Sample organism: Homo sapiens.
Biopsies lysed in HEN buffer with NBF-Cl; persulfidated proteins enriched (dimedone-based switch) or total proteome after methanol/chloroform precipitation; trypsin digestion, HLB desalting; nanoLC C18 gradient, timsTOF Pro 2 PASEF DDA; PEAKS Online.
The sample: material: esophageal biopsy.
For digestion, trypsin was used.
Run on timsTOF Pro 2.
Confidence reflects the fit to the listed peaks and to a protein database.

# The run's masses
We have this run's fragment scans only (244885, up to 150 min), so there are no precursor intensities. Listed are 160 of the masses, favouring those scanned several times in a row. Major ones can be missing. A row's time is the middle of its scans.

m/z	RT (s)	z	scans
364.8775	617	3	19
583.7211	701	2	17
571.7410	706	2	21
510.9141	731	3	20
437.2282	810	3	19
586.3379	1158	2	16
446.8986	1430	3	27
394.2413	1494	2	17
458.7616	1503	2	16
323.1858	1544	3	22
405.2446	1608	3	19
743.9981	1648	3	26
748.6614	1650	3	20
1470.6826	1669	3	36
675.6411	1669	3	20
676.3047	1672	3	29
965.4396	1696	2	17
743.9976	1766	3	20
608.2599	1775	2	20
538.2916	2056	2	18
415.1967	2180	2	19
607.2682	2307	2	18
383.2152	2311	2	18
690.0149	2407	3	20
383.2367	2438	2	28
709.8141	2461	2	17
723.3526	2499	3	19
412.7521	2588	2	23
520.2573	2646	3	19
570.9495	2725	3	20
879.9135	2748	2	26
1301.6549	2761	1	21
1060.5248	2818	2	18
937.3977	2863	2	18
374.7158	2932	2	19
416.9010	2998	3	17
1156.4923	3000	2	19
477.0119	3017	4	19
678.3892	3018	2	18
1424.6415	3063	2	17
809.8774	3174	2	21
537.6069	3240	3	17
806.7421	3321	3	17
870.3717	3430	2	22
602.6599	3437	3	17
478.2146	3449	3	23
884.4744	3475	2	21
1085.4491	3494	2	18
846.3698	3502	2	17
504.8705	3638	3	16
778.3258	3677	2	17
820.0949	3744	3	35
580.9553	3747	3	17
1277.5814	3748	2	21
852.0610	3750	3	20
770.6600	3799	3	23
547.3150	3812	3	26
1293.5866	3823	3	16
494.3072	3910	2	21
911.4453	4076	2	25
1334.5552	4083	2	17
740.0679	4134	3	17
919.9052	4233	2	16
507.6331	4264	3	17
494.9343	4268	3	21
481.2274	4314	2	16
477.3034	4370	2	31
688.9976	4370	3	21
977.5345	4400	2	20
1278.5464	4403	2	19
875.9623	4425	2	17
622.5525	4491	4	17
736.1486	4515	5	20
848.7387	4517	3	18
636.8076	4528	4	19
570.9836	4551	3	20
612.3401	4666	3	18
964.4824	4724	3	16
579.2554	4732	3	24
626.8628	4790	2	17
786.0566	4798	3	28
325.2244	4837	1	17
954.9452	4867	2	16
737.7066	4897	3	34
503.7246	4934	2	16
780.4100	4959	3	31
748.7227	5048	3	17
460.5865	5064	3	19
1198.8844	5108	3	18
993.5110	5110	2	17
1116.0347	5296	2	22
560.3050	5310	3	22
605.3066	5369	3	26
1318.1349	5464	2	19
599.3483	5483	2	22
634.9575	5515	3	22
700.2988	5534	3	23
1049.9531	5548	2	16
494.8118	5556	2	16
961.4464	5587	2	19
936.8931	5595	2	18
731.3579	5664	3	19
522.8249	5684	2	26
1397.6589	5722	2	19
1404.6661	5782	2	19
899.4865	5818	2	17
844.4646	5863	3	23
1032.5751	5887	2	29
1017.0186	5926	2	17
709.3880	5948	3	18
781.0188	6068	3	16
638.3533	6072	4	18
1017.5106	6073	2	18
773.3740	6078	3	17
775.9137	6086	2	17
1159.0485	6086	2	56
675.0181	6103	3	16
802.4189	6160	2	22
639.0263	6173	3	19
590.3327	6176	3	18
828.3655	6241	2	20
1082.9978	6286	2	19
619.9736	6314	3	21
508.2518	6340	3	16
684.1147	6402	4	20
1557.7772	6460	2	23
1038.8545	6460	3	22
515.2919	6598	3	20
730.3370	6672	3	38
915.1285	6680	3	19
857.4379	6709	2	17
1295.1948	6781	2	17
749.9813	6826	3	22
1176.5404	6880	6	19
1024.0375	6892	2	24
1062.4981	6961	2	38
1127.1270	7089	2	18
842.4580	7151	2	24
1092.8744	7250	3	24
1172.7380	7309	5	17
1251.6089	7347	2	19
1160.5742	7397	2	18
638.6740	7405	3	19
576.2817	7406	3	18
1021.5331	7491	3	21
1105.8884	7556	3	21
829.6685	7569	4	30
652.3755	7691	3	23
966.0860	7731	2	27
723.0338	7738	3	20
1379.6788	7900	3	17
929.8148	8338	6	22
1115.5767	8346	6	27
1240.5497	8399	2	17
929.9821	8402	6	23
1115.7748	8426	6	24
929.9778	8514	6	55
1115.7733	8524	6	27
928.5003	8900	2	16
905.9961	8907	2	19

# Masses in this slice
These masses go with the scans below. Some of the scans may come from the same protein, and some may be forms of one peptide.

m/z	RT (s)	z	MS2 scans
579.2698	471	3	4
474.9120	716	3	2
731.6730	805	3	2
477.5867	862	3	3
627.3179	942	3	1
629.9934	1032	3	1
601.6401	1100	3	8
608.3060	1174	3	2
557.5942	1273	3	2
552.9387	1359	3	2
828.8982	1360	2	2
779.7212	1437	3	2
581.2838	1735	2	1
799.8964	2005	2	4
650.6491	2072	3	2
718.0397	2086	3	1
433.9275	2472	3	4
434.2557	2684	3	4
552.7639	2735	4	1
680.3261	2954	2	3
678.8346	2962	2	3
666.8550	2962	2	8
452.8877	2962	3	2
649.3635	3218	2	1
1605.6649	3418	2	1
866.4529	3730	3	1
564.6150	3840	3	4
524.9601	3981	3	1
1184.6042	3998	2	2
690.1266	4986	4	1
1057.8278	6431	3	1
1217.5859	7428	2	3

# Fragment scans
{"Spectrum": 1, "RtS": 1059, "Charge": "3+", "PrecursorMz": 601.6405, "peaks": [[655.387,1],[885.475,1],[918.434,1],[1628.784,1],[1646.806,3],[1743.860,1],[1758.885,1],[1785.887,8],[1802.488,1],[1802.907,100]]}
Identified fragments:
- 918.434: y7
- 1646.806: y14
- 655.387: b6
- 885.475: b8 +TE
- 1628.784: b14
- 1802.907: p
First choice: RLQSIGTENTEENRR
ID confidence: 90%
Lower-ranked matches: nothing close
Protein: Fructose-bisphosphate aldolase A (ALDOA, P04075)

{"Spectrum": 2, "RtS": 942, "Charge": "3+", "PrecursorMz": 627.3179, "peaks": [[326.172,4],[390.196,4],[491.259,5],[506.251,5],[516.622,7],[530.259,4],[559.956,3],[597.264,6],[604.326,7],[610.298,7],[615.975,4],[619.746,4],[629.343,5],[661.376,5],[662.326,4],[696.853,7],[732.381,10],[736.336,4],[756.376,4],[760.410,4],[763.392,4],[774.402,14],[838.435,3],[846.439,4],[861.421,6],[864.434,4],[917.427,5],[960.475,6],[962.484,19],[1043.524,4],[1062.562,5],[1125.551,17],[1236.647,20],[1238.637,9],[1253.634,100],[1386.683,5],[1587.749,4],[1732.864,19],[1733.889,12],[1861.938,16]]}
Identified fragments:
- 604.326: y5
- 760.410: y7 +VG
- 774.402: y15²⁺
- 838.435: y16²⁺ +Q
- 1732.864: y17 +G
- 610.298: b12²⁺
- 1236.647: y12-H2O
- 917.427: b9-H2O
- 1386.683: b14-H2O
- 1587.749: b16-NH3
First choice: FGQGVHHTAGQVGKEAEK
ID confidence: 90%
Lower-ranked matches: nothing close
Protein: Suprabasin (SBSN, Q6UWP8)

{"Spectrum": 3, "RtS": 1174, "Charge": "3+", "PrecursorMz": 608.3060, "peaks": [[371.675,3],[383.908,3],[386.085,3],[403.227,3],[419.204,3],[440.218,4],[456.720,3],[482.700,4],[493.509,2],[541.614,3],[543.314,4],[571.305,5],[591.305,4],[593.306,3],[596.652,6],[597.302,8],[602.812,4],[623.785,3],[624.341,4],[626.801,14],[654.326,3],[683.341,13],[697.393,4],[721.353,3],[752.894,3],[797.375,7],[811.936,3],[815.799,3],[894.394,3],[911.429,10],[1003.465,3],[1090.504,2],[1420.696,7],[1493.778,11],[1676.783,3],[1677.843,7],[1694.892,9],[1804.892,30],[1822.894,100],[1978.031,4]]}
Identified fragments:
- 403.227: y4
- 797.375: y8
- 911.429: y9 +N
- 626.801: y13²⁺
- 683.341: y14²⁺ +L
- 1493.778: y15 +K
- 571.305: b5
- 1676.783: b17
- 894.394: y9-NH3
- 440.218: b4-H2O
- 543.314: a5
- 1822.894: p
First choice: EAEKLGQGVNHAADQAGK
ID confidence: 90%
Lower-ranked matches: nothing close
Protein: Suprabasin (SBSN, Q6UWP8)

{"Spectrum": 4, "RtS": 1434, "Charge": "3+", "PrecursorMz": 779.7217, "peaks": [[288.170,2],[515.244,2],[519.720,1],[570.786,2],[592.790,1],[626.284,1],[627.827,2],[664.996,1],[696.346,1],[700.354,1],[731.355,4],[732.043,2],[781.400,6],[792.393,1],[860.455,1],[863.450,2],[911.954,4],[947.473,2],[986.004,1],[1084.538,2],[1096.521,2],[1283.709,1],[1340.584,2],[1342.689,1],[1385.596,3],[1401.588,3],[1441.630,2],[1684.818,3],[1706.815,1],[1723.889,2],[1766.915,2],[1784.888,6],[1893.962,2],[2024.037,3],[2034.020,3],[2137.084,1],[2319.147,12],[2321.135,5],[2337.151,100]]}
Identified fragments:
- 860.455: y8
- 627.827: y12²⁺
- 696.346: y13²⁺ +H
- 911.954: y17²⁺
- 1893.962: y18 +A
- 947.473: y18²⁺
- 2137.084: y20 +DK
- 515.244: b5
- 592.790: b11²⁺
- 1706.815: y16-NH3
- 2337.151: p
First choice: EADKAVQGFHTGVHQAGKEAEK
ID confidence: 90%
Lower-ranked matches: nothing close
Protein: Suprabasin (SBSN, Q6UWP8)

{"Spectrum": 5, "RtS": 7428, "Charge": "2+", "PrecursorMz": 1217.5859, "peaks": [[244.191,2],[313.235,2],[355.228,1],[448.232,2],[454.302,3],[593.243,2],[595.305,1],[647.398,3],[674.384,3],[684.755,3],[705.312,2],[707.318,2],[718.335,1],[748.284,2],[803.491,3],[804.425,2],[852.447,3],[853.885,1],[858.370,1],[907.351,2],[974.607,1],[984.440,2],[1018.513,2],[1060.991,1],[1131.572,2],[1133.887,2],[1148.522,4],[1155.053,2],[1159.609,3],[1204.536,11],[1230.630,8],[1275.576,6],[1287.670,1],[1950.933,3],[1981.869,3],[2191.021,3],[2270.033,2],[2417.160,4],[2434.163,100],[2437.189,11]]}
Identified fragments:
- 448.232: y4
- 595.305: y5 +F
- 984.440: y8 +QM(ox)N
- 1204.536: y10 +GY
- 1275.576: y11 +A
- 454.302: b5
- 674.384: b7 +GY
- 1159.609: b11
- 1230.630: b12 +A
- 1287.670: b13 +G
- 2270.033: b21-H2O
- 2434.163: p
First choice: GALVLGYEGWLAGYQM(ox)NFETAK
ID confidence: 90%
Lower-ranked matches: nothing close
Protein: Non-selective voltage-gated ion channel VDAC1 (VDAC1, P21796)

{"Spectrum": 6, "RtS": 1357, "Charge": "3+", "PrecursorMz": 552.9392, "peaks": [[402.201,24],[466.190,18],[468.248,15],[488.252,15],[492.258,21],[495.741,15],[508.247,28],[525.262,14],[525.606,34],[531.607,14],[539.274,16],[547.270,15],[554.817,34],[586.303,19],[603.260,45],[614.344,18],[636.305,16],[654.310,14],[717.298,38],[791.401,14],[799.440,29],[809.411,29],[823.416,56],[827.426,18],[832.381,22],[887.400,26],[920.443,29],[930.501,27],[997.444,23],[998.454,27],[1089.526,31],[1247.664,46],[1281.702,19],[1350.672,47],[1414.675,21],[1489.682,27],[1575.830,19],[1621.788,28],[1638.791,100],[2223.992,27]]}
Identified fragments:
- 466.190: y4
- 603.260: y5 +H
- 717.298: y6 +N
- 887.400: y8 +GL
- 1414.675: y13
- 827.426: b8
- 402.201: y4-CH4SO
- 997.444: y9-H2O
- 1350.672: y13-CH4SO
- 468.248: b4-H2O
- 525.262: b5-H2O
- 809.411: b8-H2O
- 531.607: p-CH4SO³⁺
- 547.270: p-NH3³⁺
- 998.454: y9-H2O+i
First choice: ELDKGVQGLNHGM(ox)DK
ID confidence: 90%
Lower-ranked matches: nothing close
Protein: Suprabasin (SBSN, Q6UWP8)

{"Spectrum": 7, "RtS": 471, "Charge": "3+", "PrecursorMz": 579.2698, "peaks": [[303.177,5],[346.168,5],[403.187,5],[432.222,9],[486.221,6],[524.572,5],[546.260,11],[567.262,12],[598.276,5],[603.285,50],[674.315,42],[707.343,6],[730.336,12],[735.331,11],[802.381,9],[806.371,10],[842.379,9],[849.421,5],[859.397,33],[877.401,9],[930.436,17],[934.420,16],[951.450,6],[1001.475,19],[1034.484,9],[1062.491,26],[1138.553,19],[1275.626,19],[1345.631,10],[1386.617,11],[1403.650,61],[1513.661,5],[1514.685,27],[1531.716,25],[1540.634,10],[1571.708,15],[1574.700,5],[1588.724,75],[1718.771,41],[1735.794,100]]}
Identified fragments:
- 303.177: y3 +AGR
- 432.222: y4 +E
- 546.260: y5 +N
- 603.285: y6 +G
- 674.315: y7 +A
- 802.381: y8 +Q
- 859.397: y9 +G
- 930.436: y10 +A
- 1001.475: y11 +A
- 1138.553: y12 +H
- 1403.650: y15 +GAH
- 1531.716: y16 +Q
- 1588.724: y17 +G
- 598.276: b6
- 735.331: b7 +H
- 806.371: b8 +A
- 877.401: b9 +A
- 934.420: b10 +G
- 1062.491: b11 +Q
- 567.262: b12²⁺ +A
- 842.379: y9-NH3
- 1386.617: y15-NH3
- 1514.685: y16-NH3
- 1571.708: y17-NH3
- 1034.484: a11
- 1735.794: p
First choice: FGQGAHHAAGQAGNEAGR
ID confidence: 99%
Lower-ranked matches: nothing close
Protein: Suprabasin (SBSN, Q6UWP8)

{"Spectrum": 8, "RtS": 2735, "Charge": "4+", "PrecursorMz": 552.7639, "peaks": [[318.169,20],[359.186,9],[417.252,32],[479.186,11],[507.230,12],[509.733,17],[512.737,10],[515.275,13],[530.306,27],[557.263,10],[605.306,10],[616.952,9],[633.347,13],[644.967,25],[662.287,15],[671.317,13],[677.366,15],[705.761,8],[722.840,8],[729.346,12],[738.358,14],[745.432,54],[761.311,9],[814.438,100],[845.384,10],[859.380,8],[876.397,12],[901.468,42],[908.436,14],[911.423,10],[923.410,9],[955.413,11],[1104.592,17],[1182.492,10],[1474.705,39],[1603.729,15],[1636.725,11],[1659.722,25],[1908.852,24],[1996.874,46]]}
Identified fragments:
- 530.306: y5
- 677.366: y6 +F
- 814.438: y7 +H
- 1474.705: y12
- 911.423: y15²⁺ +AM(ox)E
- 1908.852: y16 +S
- 605.306: b6
- 729.346: y12-NH3²⁺
- 859.380: b15-H2O²⁺
- 923.410: b16-H2O²⁺
First choice: IVSSAM(ox)EPDREYHFGQAVR
ID confidence: 90%
Lower-ranked matches: nothing close
Protein: Complement factor H (CFH, P08603)

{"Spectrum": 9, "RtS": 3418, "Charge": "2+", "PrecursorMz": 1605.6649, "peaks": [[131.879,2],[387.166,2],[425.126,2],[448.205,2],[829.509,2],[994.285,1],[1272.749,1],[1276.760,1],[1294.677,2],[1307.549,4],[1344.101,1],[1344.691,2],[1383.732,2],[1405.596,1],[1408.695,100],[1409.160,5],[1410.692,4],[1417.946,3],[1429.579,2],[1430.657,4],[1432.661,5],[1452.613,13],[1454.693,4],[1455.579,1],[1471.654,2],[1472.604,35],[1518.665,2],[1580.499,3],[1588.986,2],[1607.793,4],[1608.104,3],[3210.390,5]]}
Identified fragments: no ion series assigned
First choice: no confident match

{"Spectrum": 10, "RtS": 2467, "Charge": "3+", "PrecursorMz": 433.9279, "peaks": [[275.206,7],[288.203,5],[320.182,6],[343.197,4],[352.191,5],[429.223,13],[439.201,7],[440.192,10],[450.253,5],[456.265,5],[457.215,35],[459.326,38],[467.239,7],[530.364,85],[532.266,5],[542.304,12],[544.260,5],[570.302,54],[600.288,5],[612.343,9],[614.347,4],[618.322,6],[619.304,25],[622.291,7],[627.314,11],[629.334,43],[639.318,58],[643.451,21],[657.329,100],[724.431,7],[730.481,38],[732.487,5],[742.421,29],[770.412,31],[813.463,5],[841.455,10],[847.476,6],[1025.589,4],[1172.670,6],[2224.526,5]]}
Identified fragments:
- 275.206: y2 +KK
- 459.326: y4 +AL
- 530.364: y5 +A
- 643.451: y6 +L
- 730.481: y7 +S
- 457.215: b4
- 570.302: b5 +L
- 657.329: b6 +S
- 770.412: b7 +L
- 841.455: b8 +A
- 1025.589: b10 +AL
- 439.201: b4-H2O
- 440.192: b4-NH3
- 639.318: b6-H2O
- 429.223: a4
- 542.304: a5
- 629.334: a6
- 742.421: a7
- 343.197: internal SLAA
First choice: ERNGLSLAALKK
ID confidence: 99%
Lower-ranked matches: nothing close
Protein: Histone H1.5 (H1-5, P16401)

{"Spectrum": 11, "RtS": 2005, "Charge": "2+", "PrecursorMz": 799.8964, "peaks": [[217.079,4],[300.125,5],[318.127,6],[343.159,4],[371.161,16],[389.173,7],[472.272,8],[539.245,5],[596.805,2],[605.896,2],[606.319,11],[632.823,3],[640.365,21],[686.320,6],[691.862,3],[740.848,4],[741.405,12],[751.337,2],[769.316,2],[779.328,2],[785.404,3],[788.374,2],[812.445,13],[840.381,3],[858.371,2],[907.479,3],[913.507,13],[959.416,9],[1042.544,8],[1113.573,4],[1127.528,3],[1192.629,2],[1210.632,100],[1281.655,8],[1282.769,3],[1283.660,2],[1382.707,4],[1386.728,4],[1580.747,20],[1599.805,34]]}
Identified fragments:
- 472.272: y4
- 640.365: y6 +PA
- 741.405: y7 +T
- 812.445: y8 +A
- 913.507: y9 +T
- 1042.544: y10 +E
- 1113.573: y11 +A
- 1210.632: y12 +P
- 1281.655: y13 +A
- 1382.707: y14 +T
- 691.862: y14²⁺
- 217.079: b2 +SE
- 318.127: b3 +T
- 389.173: b4 +A
- 858.371: b9
- 959.416: b10 +T
- 1127.528: b12 +PA
- 1192.629: y12-H2O
- 596.805: y12-H2O²⁺
- 632.823: y13-NH3²⁺
- 300.125: b3-H2O
- 371.161: b4-H2O
- 539.245: b6-H2O
- 769.316: b8-H2O
- 840.381: b9-H2O
First choice: SETAPAETATPAPVEK
ID confidence: 99%
Lower-ranked matches: nothing close
Protein: Histone H1.5 (H1-5, P16401)

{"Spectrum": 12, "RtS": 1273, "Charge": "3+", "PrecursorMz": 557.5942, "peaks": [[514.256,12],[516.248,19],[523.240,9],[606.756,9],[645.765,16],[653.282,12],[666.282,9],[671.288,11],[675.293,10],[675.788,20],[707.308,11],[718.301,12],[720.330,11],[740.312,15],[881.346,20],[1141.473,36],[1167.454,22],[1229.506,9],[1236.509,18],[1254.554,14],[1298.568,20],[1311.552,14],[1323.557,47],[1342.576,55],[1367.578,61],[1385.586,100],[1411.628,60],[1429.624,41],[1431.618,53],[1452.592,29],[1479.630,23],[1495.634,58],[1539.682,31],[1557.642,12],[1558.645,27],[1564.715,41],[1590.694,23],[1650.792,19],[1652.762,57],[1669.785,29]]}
Identified fragments:
- 1229.506: y10
- 1342.576: y11 +I
- 1429.624: y12 +S
- 606.756: y10-NH3²⁺
- 1411.628: y12-H2O
- 1539.682: y13-H2O
- 1479.630: b13-NH3
- 740.312: b13-NH3²⁺
First choice: LQSIGTENTEENRR, carrying an aluminium ion in place of three protons (+23.958 Da) at an undetermined site
ID confidence: 35%
Lower-ranked matches: nothing close
Protein: Fructose-bisphosphate aldolase A (ALDOA, P04075), if the peptide is right

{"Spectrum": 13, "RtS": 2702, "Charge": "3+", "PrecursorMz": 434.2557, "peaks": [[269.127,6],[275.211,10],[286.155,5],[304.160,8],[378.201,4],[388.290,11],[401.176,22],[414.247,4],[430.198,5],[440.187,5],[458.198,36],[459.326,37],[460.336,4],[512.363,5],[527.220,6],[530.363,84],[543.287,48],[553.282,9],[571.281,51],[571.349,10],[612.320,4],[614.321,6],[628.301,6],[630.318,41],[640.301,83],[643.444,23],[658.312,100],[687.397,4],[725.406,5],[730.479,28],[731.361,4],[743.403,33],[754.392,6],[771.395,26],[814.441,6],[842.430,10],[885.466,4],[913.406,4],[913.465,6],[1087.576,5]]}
Compared with scan 10, this peptide measures about 0.98 Da heavier. Shared peaks include scan 10's y4, y5, y6 and y7. Moved by the same mass: scan 10's b4 to 458.198, b5 to 571.281, b6 to 658.312, b7 to 771.395, b8 to 842.430.
Identified fragments:
- 388.290: y3 +LKK
- 459.326: y4 +A
- 530.363: y5 +A
- 643.444: y6 +L
- 730.479: y7 +S
- 401.176: b3 +ERN(deam)
- 458.198: b4 +G
- 571.281: b5 +L
- 658.312: b6 +S
- 771.395: b7 +L
- 842.430: b8 +A
- 913.465: b9 +A
- 440.187: b4-H2O
- 640.301: b6-H2O
- 543.287: a5
- 630.318: a6
- 743.403: a7
- 814.441: a8
First choice: ERN(deam)GLSLAALKK
ID confidence: 98%
Lower-ranked matches: nothing close
Protein: Histone H1.5 (H1-5, P16401)

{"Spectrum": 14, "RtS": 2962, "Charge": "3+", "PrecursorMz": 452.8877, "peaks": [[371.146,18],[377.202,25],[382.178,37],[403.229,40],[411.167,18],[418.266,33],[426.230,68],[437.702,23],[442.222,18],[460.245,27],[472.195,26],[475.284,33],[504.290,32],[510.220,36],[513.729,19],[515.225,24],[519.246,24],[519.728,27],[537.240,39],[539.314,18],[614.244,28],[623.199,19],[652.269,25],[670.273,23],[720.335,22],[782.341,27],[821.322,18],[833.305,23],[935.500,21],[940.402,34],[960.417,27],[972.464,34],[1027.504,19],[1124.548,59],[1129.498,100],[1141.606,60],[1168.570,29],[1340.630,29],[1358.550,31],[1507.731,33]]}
Identified fragments:
- 418.266: y4
- 475.284: y5 +G
- 537.240: y11²⁺
First choice: GILAADESTGSIAK with an aluminium ion in place of three protons (+23.958 Da); the site is not settled
ID confidence: 40%
Lower-ranked matches: nothing close
Protein: Fructose-bisphosphate aldolase A (ALDOA, P04075), if the peptide is right

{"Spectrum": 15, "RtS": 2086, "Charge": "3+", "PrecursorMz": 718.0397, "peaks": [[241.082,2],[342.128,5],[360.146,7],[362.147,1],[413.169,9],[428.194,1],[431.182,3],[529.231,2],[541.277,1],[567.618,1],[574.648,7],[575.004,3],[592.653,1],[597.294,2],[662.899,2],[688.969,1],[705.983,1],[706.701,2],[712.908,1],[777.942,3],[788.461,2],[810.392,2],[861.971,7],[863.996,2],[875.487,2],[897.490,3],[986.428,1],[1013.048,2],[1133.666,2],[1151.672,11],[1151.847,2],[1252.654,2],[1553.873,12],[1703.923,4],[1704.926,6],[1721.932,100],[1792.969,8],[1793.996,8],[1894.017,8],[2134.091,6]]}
Identified fragments:
- 1151.672: y11
- 712.908: y14²⁺ +TAT
- 1553.873: y15 +E
- 1721.932: y17 +PA
- 1792.969: y18 +A
- 1894.017: y19 +T
- 360.146: b3 +(ac)-SET
- 431.182: b4 +A
- 1133.666: y11-H2O
- 1703.923: y17-H2O
- 1704.926: y17-NH3
- 241.082: b2-H2O
- 342.128: b3-H2O
- 413.169: b4-H2O
First choice: (ac)-SETAPAETATPAPVEKSPAKK
ID confidence: 90%
Lower-ranked matches: nothing close
Protein: Histone H1.5 (H1-5, P16401)

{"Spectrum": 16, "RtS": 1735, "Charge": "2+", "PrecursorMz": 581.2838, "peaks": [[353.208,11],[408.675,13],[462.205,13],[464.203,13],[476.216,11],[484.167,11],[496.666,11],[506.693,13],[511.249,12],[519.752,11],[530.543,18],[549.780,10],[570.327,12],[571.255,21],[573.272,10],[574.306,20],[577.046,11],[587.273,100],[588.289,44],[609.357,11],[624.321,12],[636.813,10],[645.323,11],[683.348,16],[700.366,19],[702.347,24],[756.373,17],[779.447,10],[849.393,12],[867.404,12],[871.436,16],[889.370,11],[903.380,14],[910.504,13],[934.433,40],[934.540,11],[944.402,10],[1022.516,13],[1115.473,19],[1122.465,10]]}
Identified fragments:
- 587.273: y5
- 700.366: y6 +L
- 934.433: y8 +SM(ox)
- 462.205: b4
- 683.348: y6-NH3
First choice: LNSM(ox)LPEGER
ID confidence: 90%
Lower-ranked matches: nothing close
Protein: BLOC-1-related complex subunit 5 (BORCS5, Q969J3)

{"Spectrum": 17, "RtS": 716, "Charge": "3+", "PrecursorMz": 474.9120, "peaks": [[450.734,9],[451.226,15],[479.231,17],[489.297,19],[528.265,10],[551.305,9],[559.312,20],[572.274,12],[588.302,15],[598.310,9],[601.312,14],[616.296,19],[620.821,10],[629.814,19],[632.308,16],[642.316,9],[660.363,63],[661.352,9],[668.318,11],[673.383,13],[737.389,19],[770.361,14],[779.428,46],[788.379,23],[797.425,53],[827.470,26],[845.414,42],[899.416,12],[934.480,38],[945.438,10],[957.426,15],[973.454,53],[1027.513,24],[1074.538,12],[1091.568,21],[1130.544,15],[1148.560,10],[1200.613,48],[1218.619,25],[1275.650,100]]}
Identified fragments:
- 559.312: y6
- 660.363: y7 +T
- 797.425: y8 +H
- 934.480: y9 +H
- 1218.619: y12 +QGV
- 1275.650: y13 +G
- 779.428: y8-H2O
- 1200.613: y12-H2O
- 601.312: y12-NH3²⁺
- 629.814: b13-H2O²⁺
First choice: FGQGVHHTAGQVGK
ID confidence: 85%
Lower-ranked matches: nothing close
Protein: Suprabasin (SBSN, Q6UWP8)

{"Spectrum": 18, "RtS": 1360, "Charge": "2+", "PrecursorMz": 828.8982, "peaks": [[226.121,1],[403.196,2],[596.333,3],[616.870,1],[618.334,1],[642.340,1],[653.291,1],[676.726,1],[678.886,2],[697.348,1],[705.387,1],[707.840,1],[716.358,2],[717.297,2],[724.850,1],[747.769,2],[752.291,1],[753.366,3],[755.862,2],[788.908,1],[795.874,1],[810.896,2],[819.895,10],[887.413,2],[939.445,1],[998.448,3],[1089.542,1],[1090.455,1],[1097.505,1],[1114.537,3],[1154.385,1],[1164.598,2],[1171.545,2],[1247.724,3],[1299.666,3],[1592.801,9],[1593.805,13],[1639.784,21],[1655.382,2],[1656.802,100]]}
Identified fragments:
- 717.297: y6
- 887.413: y8 +GL
- 1114.537: y10 +VQ
- 1171.545: y11 +G
- 1299.666: y12 +K
- 707.840: y13²⁺ +D
- 642.340: b6
- 755.862: b14²⁺
- 998.448: y9-NH3
- 1097.505: y10-NH3
- 753.366: b7-NH3
- 819.895: p-H2O²⁺
- 1656.802: p
First choice: ELDKGVQGLNHGM(ox)DK
ID confidence: 99%
Lower-ranked matches: nothing close
Protein: Suprabasin (SBSN, Q6UWP8)

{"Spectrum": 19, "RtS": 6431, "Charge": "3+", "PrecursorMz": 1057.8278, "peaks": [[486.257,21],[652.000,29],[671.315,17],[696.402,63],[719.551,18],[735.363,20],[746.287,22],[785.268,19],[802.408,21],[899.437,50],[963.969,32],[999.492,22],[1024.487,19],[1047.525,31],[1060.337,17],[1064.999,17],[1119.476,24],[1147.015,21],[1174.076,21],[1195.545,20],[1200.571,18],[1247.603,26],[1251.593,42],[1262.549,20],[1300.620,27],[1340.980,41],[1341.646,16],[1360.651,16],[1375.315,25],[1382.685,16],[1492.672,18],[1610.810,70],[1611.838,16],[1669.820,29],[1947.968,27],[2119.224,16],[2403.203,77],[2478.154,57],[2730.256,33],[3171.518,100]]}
Identified fragments:
- 1669.820: y14
- 899.437: y15²⁺ +Q
- 999.492: y17²⁺ +LS
- 1300.620: y22²⁺
- 1947.968: b18
- 3171.518: p
First choice: IASSVNWSDVDLSQFQGLM(ox)ESMRQADLK
ID confidence: 40%
Lower-ranked matches: IASSVNWSDVDLSQFQGLMESM(ox)RQADLK, probability 20%
Localization is not certain.
Protein: Forkhead box protein J3 (FOXJ3, Q9UPW0), if the peptide is right

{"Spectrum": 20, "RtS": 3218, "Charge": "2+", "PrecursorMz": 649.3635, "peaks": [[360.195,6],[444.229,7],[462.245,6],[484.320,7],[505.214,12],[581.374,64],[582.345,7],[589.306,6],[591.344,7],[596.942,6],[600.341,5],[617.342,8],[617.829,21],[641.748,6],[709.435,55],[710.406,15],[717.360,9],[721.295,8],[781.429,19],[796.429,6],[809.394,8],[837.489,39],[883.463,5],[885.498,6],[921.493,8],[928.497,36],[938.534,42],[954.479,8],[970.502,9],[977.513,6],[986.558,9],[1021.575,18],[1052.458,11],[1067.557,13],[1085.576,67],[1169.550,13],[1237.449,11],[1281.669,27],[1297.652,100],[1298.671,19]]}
Identified fragments:
- 484.320: y4
- 581.374: y5 +P
- 709.435: y6 +Q
- 837.489: y7 +Q
- 938.534: y8 +T
- 1085.576: y9 +M(ox)
- 360.195: b3 +VLM(ox)
- 589.306: b5 +TQ
- 717.360: b6 +Q
- 970.502: b8 +PR
- 1067.557: b9 +P
- 921.493: y8-NH3
- 1021.575: y9-CH4SO
First choice: VLM(ox)TQQPRPVL
ID confidence: 99%
Lower-ranked matches: nothing close
Protein: H/ACA ribonucleoprotein complex subunit 3 (NOP10, Q9NPE3)

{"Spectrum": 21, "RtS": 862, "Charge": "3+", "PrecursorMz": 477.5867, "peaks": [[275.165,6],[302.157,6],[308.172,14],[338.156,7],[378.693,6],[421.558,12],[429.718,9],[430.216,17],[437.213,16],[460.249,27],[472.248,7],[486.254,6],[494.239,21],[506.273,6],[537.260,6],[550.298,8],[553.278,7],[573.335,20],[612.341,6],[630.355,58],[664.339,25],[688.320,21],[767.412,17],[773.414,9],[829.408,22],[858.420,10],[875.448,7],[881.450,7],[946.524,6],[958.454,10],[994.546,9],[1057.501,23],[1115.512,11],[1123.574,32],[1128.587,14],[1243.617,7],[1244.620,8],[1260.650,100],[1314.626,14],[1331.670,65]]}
Identified fragments:
- 460.249: y5
- 573.335: y6 +I
- 630.355: y7 +G
- 767.412: y8 +H
- 881.450: y9 +N
- 994.546: y10 +I
- 1123.574: y11 +E
- 1260.650: y12 +H
- 1331.670: y13 +A
- 308.172: b3 +VAH
- 437.213: b4 +E
- 550.298: b5 +I
- 664.339: b6 +N
- 858.420: b8 +HG
- 429.718: b8²⁺
- 486.254: b9²⁺ +I
- 1243.617: y12-NH3
- 1244.620: y12-NH3+i
First choice: VAHEINHGIGQAGK
ID confidence: 99%
Lower-ranked matches: nothing close
Protein: Suprabasin (SBSN, Q6UWP8)

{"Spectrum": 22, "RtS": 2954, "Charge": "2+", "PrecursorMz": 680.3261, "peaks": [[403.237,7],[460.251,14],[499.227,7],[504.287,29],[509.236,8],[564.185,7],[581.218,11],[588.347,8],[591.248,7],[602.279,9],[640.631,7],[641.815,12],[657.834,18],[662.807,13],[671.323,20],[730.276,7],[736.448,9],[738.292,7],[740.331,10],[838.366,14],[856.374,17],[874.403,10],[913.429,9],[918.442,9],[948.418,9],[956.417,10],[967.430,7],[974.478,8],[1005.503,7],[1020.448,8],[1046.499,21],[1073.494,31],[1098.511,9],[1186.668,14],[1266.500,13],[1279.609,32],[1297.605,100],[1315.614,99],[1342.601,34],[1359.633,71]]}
Identified fragments:
- 403.237: y3 +DLR
- 504.287: y4 +T
- 918.442: y7 +D(al)FK
- 1046.499: y8 +Q
- 581.218: b5
- 671.323: p-H2O²⁺
First choice: EIAQDFKTDLR, carrying an aluminium ion in place of three protons (+23.958 Da) at an undetermined site
ID confidence: 70%
Lower-ranked matches: nothing close
Protein: Histone H3.1 (H3C1, P68431) (or a close relative), if the peptide is right

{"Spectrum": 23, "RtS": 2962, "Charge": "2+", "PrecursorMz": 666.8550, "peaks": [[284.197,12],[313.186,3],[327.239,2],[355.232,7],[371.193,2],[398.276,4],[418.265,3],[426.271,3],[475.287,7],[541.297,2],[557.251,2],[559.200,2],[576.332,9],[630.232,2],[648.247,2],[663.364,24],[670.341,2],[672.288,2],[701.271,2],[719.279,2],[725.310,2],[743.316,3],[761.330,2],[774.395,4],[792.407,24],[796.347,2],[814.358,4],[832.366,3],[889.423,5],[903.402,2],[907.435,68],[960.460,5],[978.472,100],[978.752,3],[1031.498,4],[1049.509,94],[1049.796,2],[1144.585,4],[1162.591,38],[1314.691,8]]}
Identified fragments:
- 418.265: y4
- 475.287: y5 +G
- 576.332: y6 +T
- 663.364: y7 +S
- 792.407: y8 +E
- 907.435: y9 +D
- 978.472: y10 +A
- 1049.509: y11 +A
- 1162.591: y12 +L
- 284.197: b3 +GIL
- 355.232: b4 +A
- 426.271: b5 +A
- 541.297: b6 +D
- 670.341: b7 +E
- 774.395: y8-H2O
- 889.423: y9-H2O
- 960.460: y10-H2O
- 1031.498: y11-H2O
- 1144.585: y12-H2O
- 327.239: a4
- 398.276: a5
- 371.193: internal LAAD
First choice: GILAADESTGSIAK
ID confidence: 99%
Lower-ranked matches: nothing close
Protein: Fructose-bisphosphate aldolase A (ALDOA, P04075)

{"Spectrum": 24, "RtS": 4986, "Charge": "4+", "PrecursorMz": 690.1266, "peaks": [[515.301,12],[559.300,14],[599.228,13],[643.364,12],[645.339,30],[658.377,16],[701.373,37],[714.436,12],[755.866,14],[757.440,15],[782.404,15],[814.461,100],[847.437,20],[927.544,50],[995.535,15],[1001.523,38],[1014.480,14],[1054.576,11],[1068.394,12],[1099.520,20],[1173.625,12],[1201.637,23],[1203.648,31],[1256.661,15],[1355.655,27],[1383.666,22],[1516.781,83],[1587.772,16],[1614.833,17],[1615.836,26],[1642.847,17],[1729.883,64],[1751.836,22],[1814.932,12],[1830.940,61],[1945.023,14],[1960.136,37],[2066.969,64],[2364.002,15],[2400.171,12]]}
Identified fragments:
- 643.364: y6
- 1001.523: y9 +DKD
- 1201.637: y11 +TV
- 701.373: y13²⁺ +LS
- 1516.781: y14 +D
- 1615.836: y15 +V
- 1729.883: y16 +N
- 1830.940: y17 +T
- 658.377: b6
- 757.440: b7 +V
- 814.461: b8 +G
- 927.544: b9 +I
- 2400.171: y23-NH3
- 1256.661: y24-H2O²⁺
First choice: VKISTEVGITNVDLSTVDKDQSIAPK
ID confidence: 90%
Lower-ranked matches: nothing close
Protein: Dolichyl-diphosphooligosaccharide--protein glycosyltransferase subunit 2 (RPN2, P04844)

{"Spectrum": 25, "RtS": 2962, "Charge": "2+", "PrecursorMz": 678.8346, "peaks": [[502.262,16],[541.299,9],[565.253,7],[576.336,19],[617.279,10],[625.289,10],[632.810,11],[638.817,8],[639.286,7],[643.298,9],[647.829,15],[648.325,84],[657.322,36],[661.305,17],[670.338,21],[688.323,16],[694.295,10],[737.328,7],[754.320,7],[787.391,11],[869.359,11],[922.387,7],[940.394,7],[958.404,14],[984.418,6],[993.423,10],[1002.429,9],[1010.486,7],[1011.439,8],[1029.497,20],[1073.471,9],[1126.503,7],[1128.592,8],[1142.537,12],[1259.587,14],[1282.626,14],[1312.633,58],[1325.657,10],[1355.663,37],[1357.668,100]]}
Identified fragments:
- 576.336: y6
- 1002.429: y10
- 1073.471: y11 +A
- 541.299: b6
- 694.295: b7 +E(al)
- 984.418: y10-H2O
First choice: GILAADESTGSIAK and an aluminium ion in place of three protons (+23.958 Da), position not fixed by the fragments
ID confidence: 40%
Lower-ranked matches: nothing close
Protein: Fructose-bisphosphate aldolase A (ALDOA, P04075), if the peptide is right

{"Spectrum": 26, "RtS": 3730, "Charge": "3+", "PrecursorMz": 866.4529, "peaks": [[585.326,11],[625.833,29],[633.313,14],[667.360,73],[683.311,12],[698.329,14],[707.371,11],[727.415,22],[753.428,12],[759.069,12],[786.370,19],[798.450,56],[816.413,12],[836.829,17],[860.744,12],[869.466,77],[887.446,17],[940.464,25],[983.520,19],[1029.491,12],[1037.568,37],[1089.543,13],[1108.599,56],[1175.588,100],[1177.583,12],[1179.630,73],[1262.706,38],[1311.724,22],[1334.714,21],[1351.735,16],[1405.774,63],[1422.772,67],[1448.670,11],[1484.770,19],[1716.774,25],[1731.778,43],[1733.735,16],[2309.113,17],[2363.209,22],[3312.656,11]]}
Identified fragments:
- 633.313: y7
- 1175.588: y13
- 585.326: b7
- 727.415: b9 +AA
- 798.450: b10 +A
- 1037.568: b13 +APA
- 1108.599: b14 +A
- 1179.630: b15 +A
- 1351.735: b17 +AT
- 1422.772: b18 +A
- 1334.714: b17-NH3
- 667.360: b17-H2O²⁺
- 2363.209: b29-NH3
First choice: TKAAAAAAAAAPAAAATAPTTAATTAATAAQ
ID confidence: 90%
Lower-ranked matches: nothing close
Protein: Signal recognition particle 14 kDa protein (SRP14, P37108)

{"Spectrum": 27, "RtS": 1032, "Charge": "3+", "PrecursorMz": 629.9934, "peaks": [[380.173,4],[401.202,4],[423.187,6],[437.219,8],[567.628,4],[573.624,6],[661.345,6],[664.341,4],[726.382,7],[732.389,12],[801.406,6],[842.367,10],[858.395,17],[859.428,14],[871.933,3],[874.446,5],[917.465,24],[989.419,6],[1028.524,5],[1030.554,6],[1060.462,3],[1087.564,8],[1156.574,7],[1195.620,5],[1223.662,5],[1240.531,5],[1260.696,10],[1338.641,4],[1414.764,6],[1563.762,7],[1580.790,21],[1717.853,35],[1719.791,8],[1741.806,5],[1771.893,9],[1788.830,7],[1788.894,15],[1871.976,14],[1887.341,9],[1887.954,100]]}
Relative to scan 21, this peptide measures about 457.22 Da heavier. Shared peaks include that scan's b4 and b6. Shifted by that mass: scan 21's y5 to 917.465 (y9 here), y6 to 1030.554 (y10 here), y7 to 1087.564 (y11 here), y11 to 1580.790 (y15 here), y12 to 1717.853 (y16 here).
Identified fragments:
- 661.345: y6
- 732.389: y7 +A
- 917.465: y9 +GQ
- 1030.554: y10 +I
- 1087.564: y11 +G
- 726.382: y14²⁺ +INH
- 1580.790: y15 +E
- 1717.853: y16 +H
- 859.428: y16²⁺
- 1788.894: y17 +A
- 437.219: b4
- 664.341: b6 +IN
- 801.406: b7 +H
- 401.202: b7²⁺
- 1028.524: b10 +GIG
- 1156.574: b11 +Q
- 1563.762: y15-NH3
- 1771.893: y17-NH3
- 1887.954: p
First choice: VAHEINHGIGQAGKEAEK
ID confidence: 99%
Lower-ranked matches: nothing close
Protein: Suprabasin (SBSN, Q6UWP8)

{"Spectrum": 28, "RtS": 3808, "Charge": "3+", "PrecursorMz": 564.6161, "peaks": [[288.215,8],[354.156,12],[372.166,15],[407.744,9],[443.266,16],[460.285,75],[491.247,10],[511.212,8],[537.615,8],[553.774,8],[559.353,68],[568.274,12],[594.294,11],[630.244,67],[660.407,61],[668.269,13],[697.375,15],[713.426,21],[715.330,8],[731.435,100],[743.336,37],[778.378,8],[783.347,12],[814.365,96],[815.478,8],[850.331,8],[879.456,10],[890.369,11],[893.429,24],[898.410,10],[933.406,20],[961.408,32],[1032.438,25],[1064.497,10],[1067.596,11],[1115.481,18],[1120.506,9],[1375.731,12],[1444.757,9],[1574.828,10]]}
Identified fragments:
- 460.285: y4
- 559.353: y5 +V
- 660.407: y6 +T
- 731.435: y7 +A
- 372.166: b3 +FSH
- 630.244: b5 +EE
- 743.336: b6 +I
- 814.365: b7 +A
- 961.408: b8 +M(ox)
- 1032.438: b9 +A
- 443.266: y4-NH3
- 713.426: y7-H2O
- 354.156: b3-H2O
- 1115.481: b10-H2O
- 933.406: a8
First choice: FSHEEIAM(ox)ATVTALR
ID confidence: 99%
Lower-ranked matches: nothing close
Protein: Fructose-bisphosphate aldolase A (ALDOA, P04075)

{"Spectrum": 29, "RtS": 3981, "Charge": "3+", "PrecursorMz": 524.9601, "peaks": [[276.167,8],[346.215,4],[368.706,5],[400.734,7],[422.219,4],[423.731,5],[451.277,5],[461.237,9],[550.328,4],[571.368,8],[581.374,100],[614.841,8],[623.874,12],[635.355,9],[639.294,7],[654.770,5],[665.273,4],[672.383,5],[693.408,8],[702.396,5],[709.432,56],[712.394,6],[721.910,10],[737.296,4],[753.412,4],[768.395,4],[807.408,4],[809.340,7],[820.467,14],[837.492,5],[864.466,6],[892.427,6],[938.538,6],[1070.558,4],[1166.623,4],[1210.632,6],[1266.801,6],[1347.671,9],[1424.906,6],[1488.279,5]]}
Relative to scan 20, this peptide measures about 275.15 Da heavier. Shared peaks include that scan's y5, y6, y7 and y8. Moved by the same mass: that scan's b3 to 635.355 (b5 here), b5 to 864.466 (b7 here).
Identified fragments:
- 581.374: y5
- 709.432: y6 +Q
- 837.492: y7 +Q
- 938.538: y8 +T
- 276.167: b2 +FK
- 635.355: b5 +VLM(ox)
- 368.706: b6²⁺ +T
- 864.466: b7 +Q
- 820.467: y7-NH3
- 423.731: b7-H2O²⁺
- 712.394: b12-H2O²⁺
- 461.237: internal VLM(ox)T
First choice: FKVLM(ox)TQQPRPVL
ID confidence: 90%
Lower-ranked matches: nothing close
Protein: H/ACA ribonucleoprotein complex subunit 3 (NOP10, Q9NPE3)

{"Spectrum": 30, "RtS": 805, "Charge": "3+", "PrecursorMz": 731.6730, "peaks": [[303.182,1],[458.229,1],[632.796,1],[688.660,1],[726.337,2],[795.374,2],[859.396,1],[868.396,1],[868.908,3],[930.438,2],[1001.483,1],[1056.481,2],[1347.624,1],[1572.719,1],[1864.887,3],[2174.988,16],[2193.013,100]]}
Relative to scan 7, the neutral mass is about 457.21 Da heavier. Recurring here: that scan's y3, y9, y10 and y11.
Identified fragments:
- 303.182: y3 +AGR
- 859.396: y9
- 930.438: y10 +A
- 1001.483: y11 +A
- 868.396: y18²⁺
- 458.229: b4
- 1572.719: b16-H2O
- 2193.013: p
First choice: EAEKFGQGAHHAAGQAGNEAGR
ID confidence: 60%
Lower-ranked matches: nothing close
Protein: Suprabasin (SBSN, Q6UWP8), if the peptide is right

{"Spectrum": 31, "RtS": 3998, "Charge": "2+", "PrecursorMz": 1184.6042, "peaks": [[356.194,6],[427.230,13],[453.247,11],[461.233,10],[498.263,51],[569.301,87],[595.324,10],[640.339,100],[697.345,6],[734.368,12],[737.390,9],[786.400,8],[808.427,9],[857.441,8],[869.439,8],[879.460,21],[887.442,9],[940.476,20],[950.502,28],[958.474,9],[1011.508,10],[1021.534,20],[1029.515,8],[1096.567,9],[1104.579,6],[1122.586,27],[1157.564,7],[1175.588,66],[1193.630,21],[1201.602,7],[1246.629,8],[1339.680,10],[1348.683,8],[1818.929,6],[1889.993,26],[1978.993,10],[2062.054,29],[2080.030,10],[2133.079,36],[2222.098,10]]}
Compared with scan 26, this peptide measures about 229.14 Da lighter. The peaks in common include that scan's y13. Moved by the same mass: scan 26's b9 to 498.263 (b7 here), b10 to 569.301 (b8 here), b13 to 808.427 (b11 here), b14 to 879.460 (b12 here), b15 to 950.502 (b13 here).
Identified fragments:
- 461.233: y5
- 734.368: y8 +TTA
- 1175.588: y13
- 1246.629: y14 +A
- 356.194: b5
- 427.230: b6 +A
- 498.263: b7 +A
- 569.301: b8 +A
- 640.339: b9 +A
- 737.390: b10 +P
- 808.427: b11 +A
- 879.460: b12 +A
- 950.502: b13 +A
- 1021.534: b14 +A
- 1122.586: b15 +T
- 1193.630: b16 +A
- 1978.993: b25
- 2080.030: b26 +T
- 2222.098: b28 +AA
- 1157.564: y13-H2O
- 1104.579: b15-H2O
- 1818.929: b23-H2O
- 1889.993: b24-H2O
- 2062.054: b26-H2O
- 2133.079: b27-H2O
First choice: AAAAAAAAAPAAAATAPTTAATTAATAAQ
ID confidence: 99%
Lower-ranked matches: nothing close
Protein: Signal recognition particle 14 kDa protein (SRP14, P37108)

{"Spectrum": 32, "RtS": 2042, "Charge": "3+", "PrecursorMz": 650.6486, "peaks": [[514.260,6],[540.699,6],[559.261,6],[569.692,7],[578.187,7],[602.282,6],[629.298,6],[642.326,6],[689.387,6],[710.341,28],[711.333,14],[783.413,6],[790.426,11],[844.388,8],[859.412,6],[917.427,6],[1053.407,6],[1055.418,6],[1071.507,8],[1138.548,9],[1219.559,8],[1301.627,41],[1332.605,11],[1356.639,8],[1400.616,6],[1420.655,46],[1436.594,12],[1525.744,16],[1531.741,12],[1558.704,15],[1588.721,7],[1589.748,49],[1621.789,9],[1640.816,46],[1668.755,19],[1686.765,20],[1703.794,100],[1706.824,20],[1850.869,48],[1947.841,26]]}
Identified fragments:
- 689.387: y6
- 790.426: y7 +T
- 1332.605: y12
- 710.341: y13²⁺ +S
- 1589.748: y15 +GL
- 1703.794: y16 +N
- 1850.869: y17 +F
- 1525.744: y15-CH4SO
- 1686.765: y16-NH3
- 917.427: y17-NH3²⁺
- 514.260: b5-NH3
- 1558.704: b15-NH3
First choice: VFNGLSNM(ox)GSHTGKELDK
ID confidence: 90%
Lower-ranked matches: nothing close
Protein: Suprabasin (SBSN, Q6UWP8)

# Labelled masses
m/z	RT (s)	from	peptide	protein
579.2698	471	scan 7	FGQGAHHAAGQAGNEAGR	SBSN
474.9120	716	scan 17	FGQGVHHTAGQVGK	SBSN
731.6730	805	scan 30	EAEKFGQGAHHAAGQAGNEAGR (uncertain)	SBSN, if the peptide is right
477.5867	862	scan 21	VAHEINHGIGQAGK	SBSN
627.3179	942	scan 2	FGQGVHHTAGQVGKEAEK	SBSN
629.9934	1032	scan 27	VAHEINHGIGQAGKEAEK	SBSN
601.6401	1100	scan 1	RLQSIGTENTEENRR	ALDOA
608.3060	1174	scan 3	EAEKLGQGVNHAADQAGK	SBSN
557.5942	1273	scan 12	LQSIGTENTEENRR and an aluminium ion in place of three protons (+23.958 Da), position not fixed by the fragments (only a guess)	ALDOA, if the peptide is right
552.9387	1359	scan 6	ELDKGVQGLNHGM(ox)DK	SBSN
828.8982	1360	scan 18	ELDKGVQGLNHGM(ox)DK	SBSN
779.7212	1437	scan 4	EADKAVQGFHTGVHQAGKEAEK	SBSN
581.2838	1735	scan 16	LNSM(ox)LPEGER	BORCS5
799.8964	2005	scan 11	SETAPAETATPAPVEK	H1-5
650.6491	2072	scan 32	VFNGLSNM(ox)GSHTGKELDK	SBSN
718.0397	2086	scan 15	(ac)-SETAPAETATPAPVEKSPAKK	H1-5
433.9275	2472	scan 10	ERNGLSLAALKK	H1-5
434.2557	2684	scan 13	ERN(deam)GLSLAALKK	H1-5
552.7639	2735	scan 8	IVSSAM(ox)EPDREYHFGQAVR	CFH
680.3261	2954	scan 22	EIAQDFKTDLR + an aluminium ion in place of three protons (+23.958 Da) (site open) (uncertain)	H3C1 (or a close relative), if the peptide is right
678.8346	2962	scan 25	GILAADESTGSIAK with an aluminium ion in place of three protons (+23.958 Da); the site is not settled (only a guess)	ALDOA, if the peptide is right
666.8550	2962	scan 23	GILAADESTGSIAK	ALDOA
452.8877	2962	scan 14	GILAADESTGSIAK, carrying an aluminium ion in place of three protons (+23.958 Da) at an undetermined site (only a guess)	ALDOA, if the peptide is right
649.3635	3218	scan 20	VLM(ox)TQQPRPVL	NOP10
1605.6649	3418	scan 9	no label	-
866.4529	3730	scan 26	TKAAAAAAAAAPAAAATAPTTAATTAATAAQ	SRP14
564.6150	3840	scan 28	FSHEEIAM(ox)ATVTALR	ALDOA
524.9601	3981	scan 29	FKVLM(ox)TQQPRPVL	NOP10
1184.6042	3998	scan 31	AAAAAAAAAPAAAATAPTTAATTAATAAQ	SRP14
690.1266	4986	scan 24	VKISTEVGITNVDLSTVDKDQSIAPK	RPN2
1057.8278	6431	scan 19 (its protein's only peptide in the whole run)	IASSVNWSDVDLSQFQGLM(ox)ESMRQADLK (only a guess)	FOXJ3, if the peptide is right (rests on one peptide)
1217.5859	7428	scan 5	GALVLGYEGWLAGYQM(ox)NFETAK	VDAC1

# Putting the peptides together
- Scans 1, 23 and 28: 3 peptides of Fructose-bisphosphate aldolase A (ALDOA, P04075). These scans cover residues 29-57 and 244-258 of its 364 residues. Scans 12, 14 and 25 may belong here too.
- Scans 2, 3, 4, 6, 7, 17, 18, 21, 27 and 32: 9 peptides of Suprabasin (SBSN, Q6UWP8). These scans cover residues 68-114, 242-259, 278-295 and 472-507 of its 590 residues. Scan 30 may belong here too.
- Scans 10, 11, 13 and 15: 3 peptides of Histone H1.5 (H1-5, P16401). These scans cover residues 2-22 and 56-67 of its 226 residues.
- Scans 20 and 29: 2 peptides of H/ACA ribonucleoprotein complex subunit 3 (NOP10, Q9NPE3). These scans cover residues 52-64 of its 64 residues.
- Scans 26 and 31: 2 peptides of Signal recognition particle 14 kDa protein (SRP14, P37108). These scans cover residues 106-136 of its 136 residues.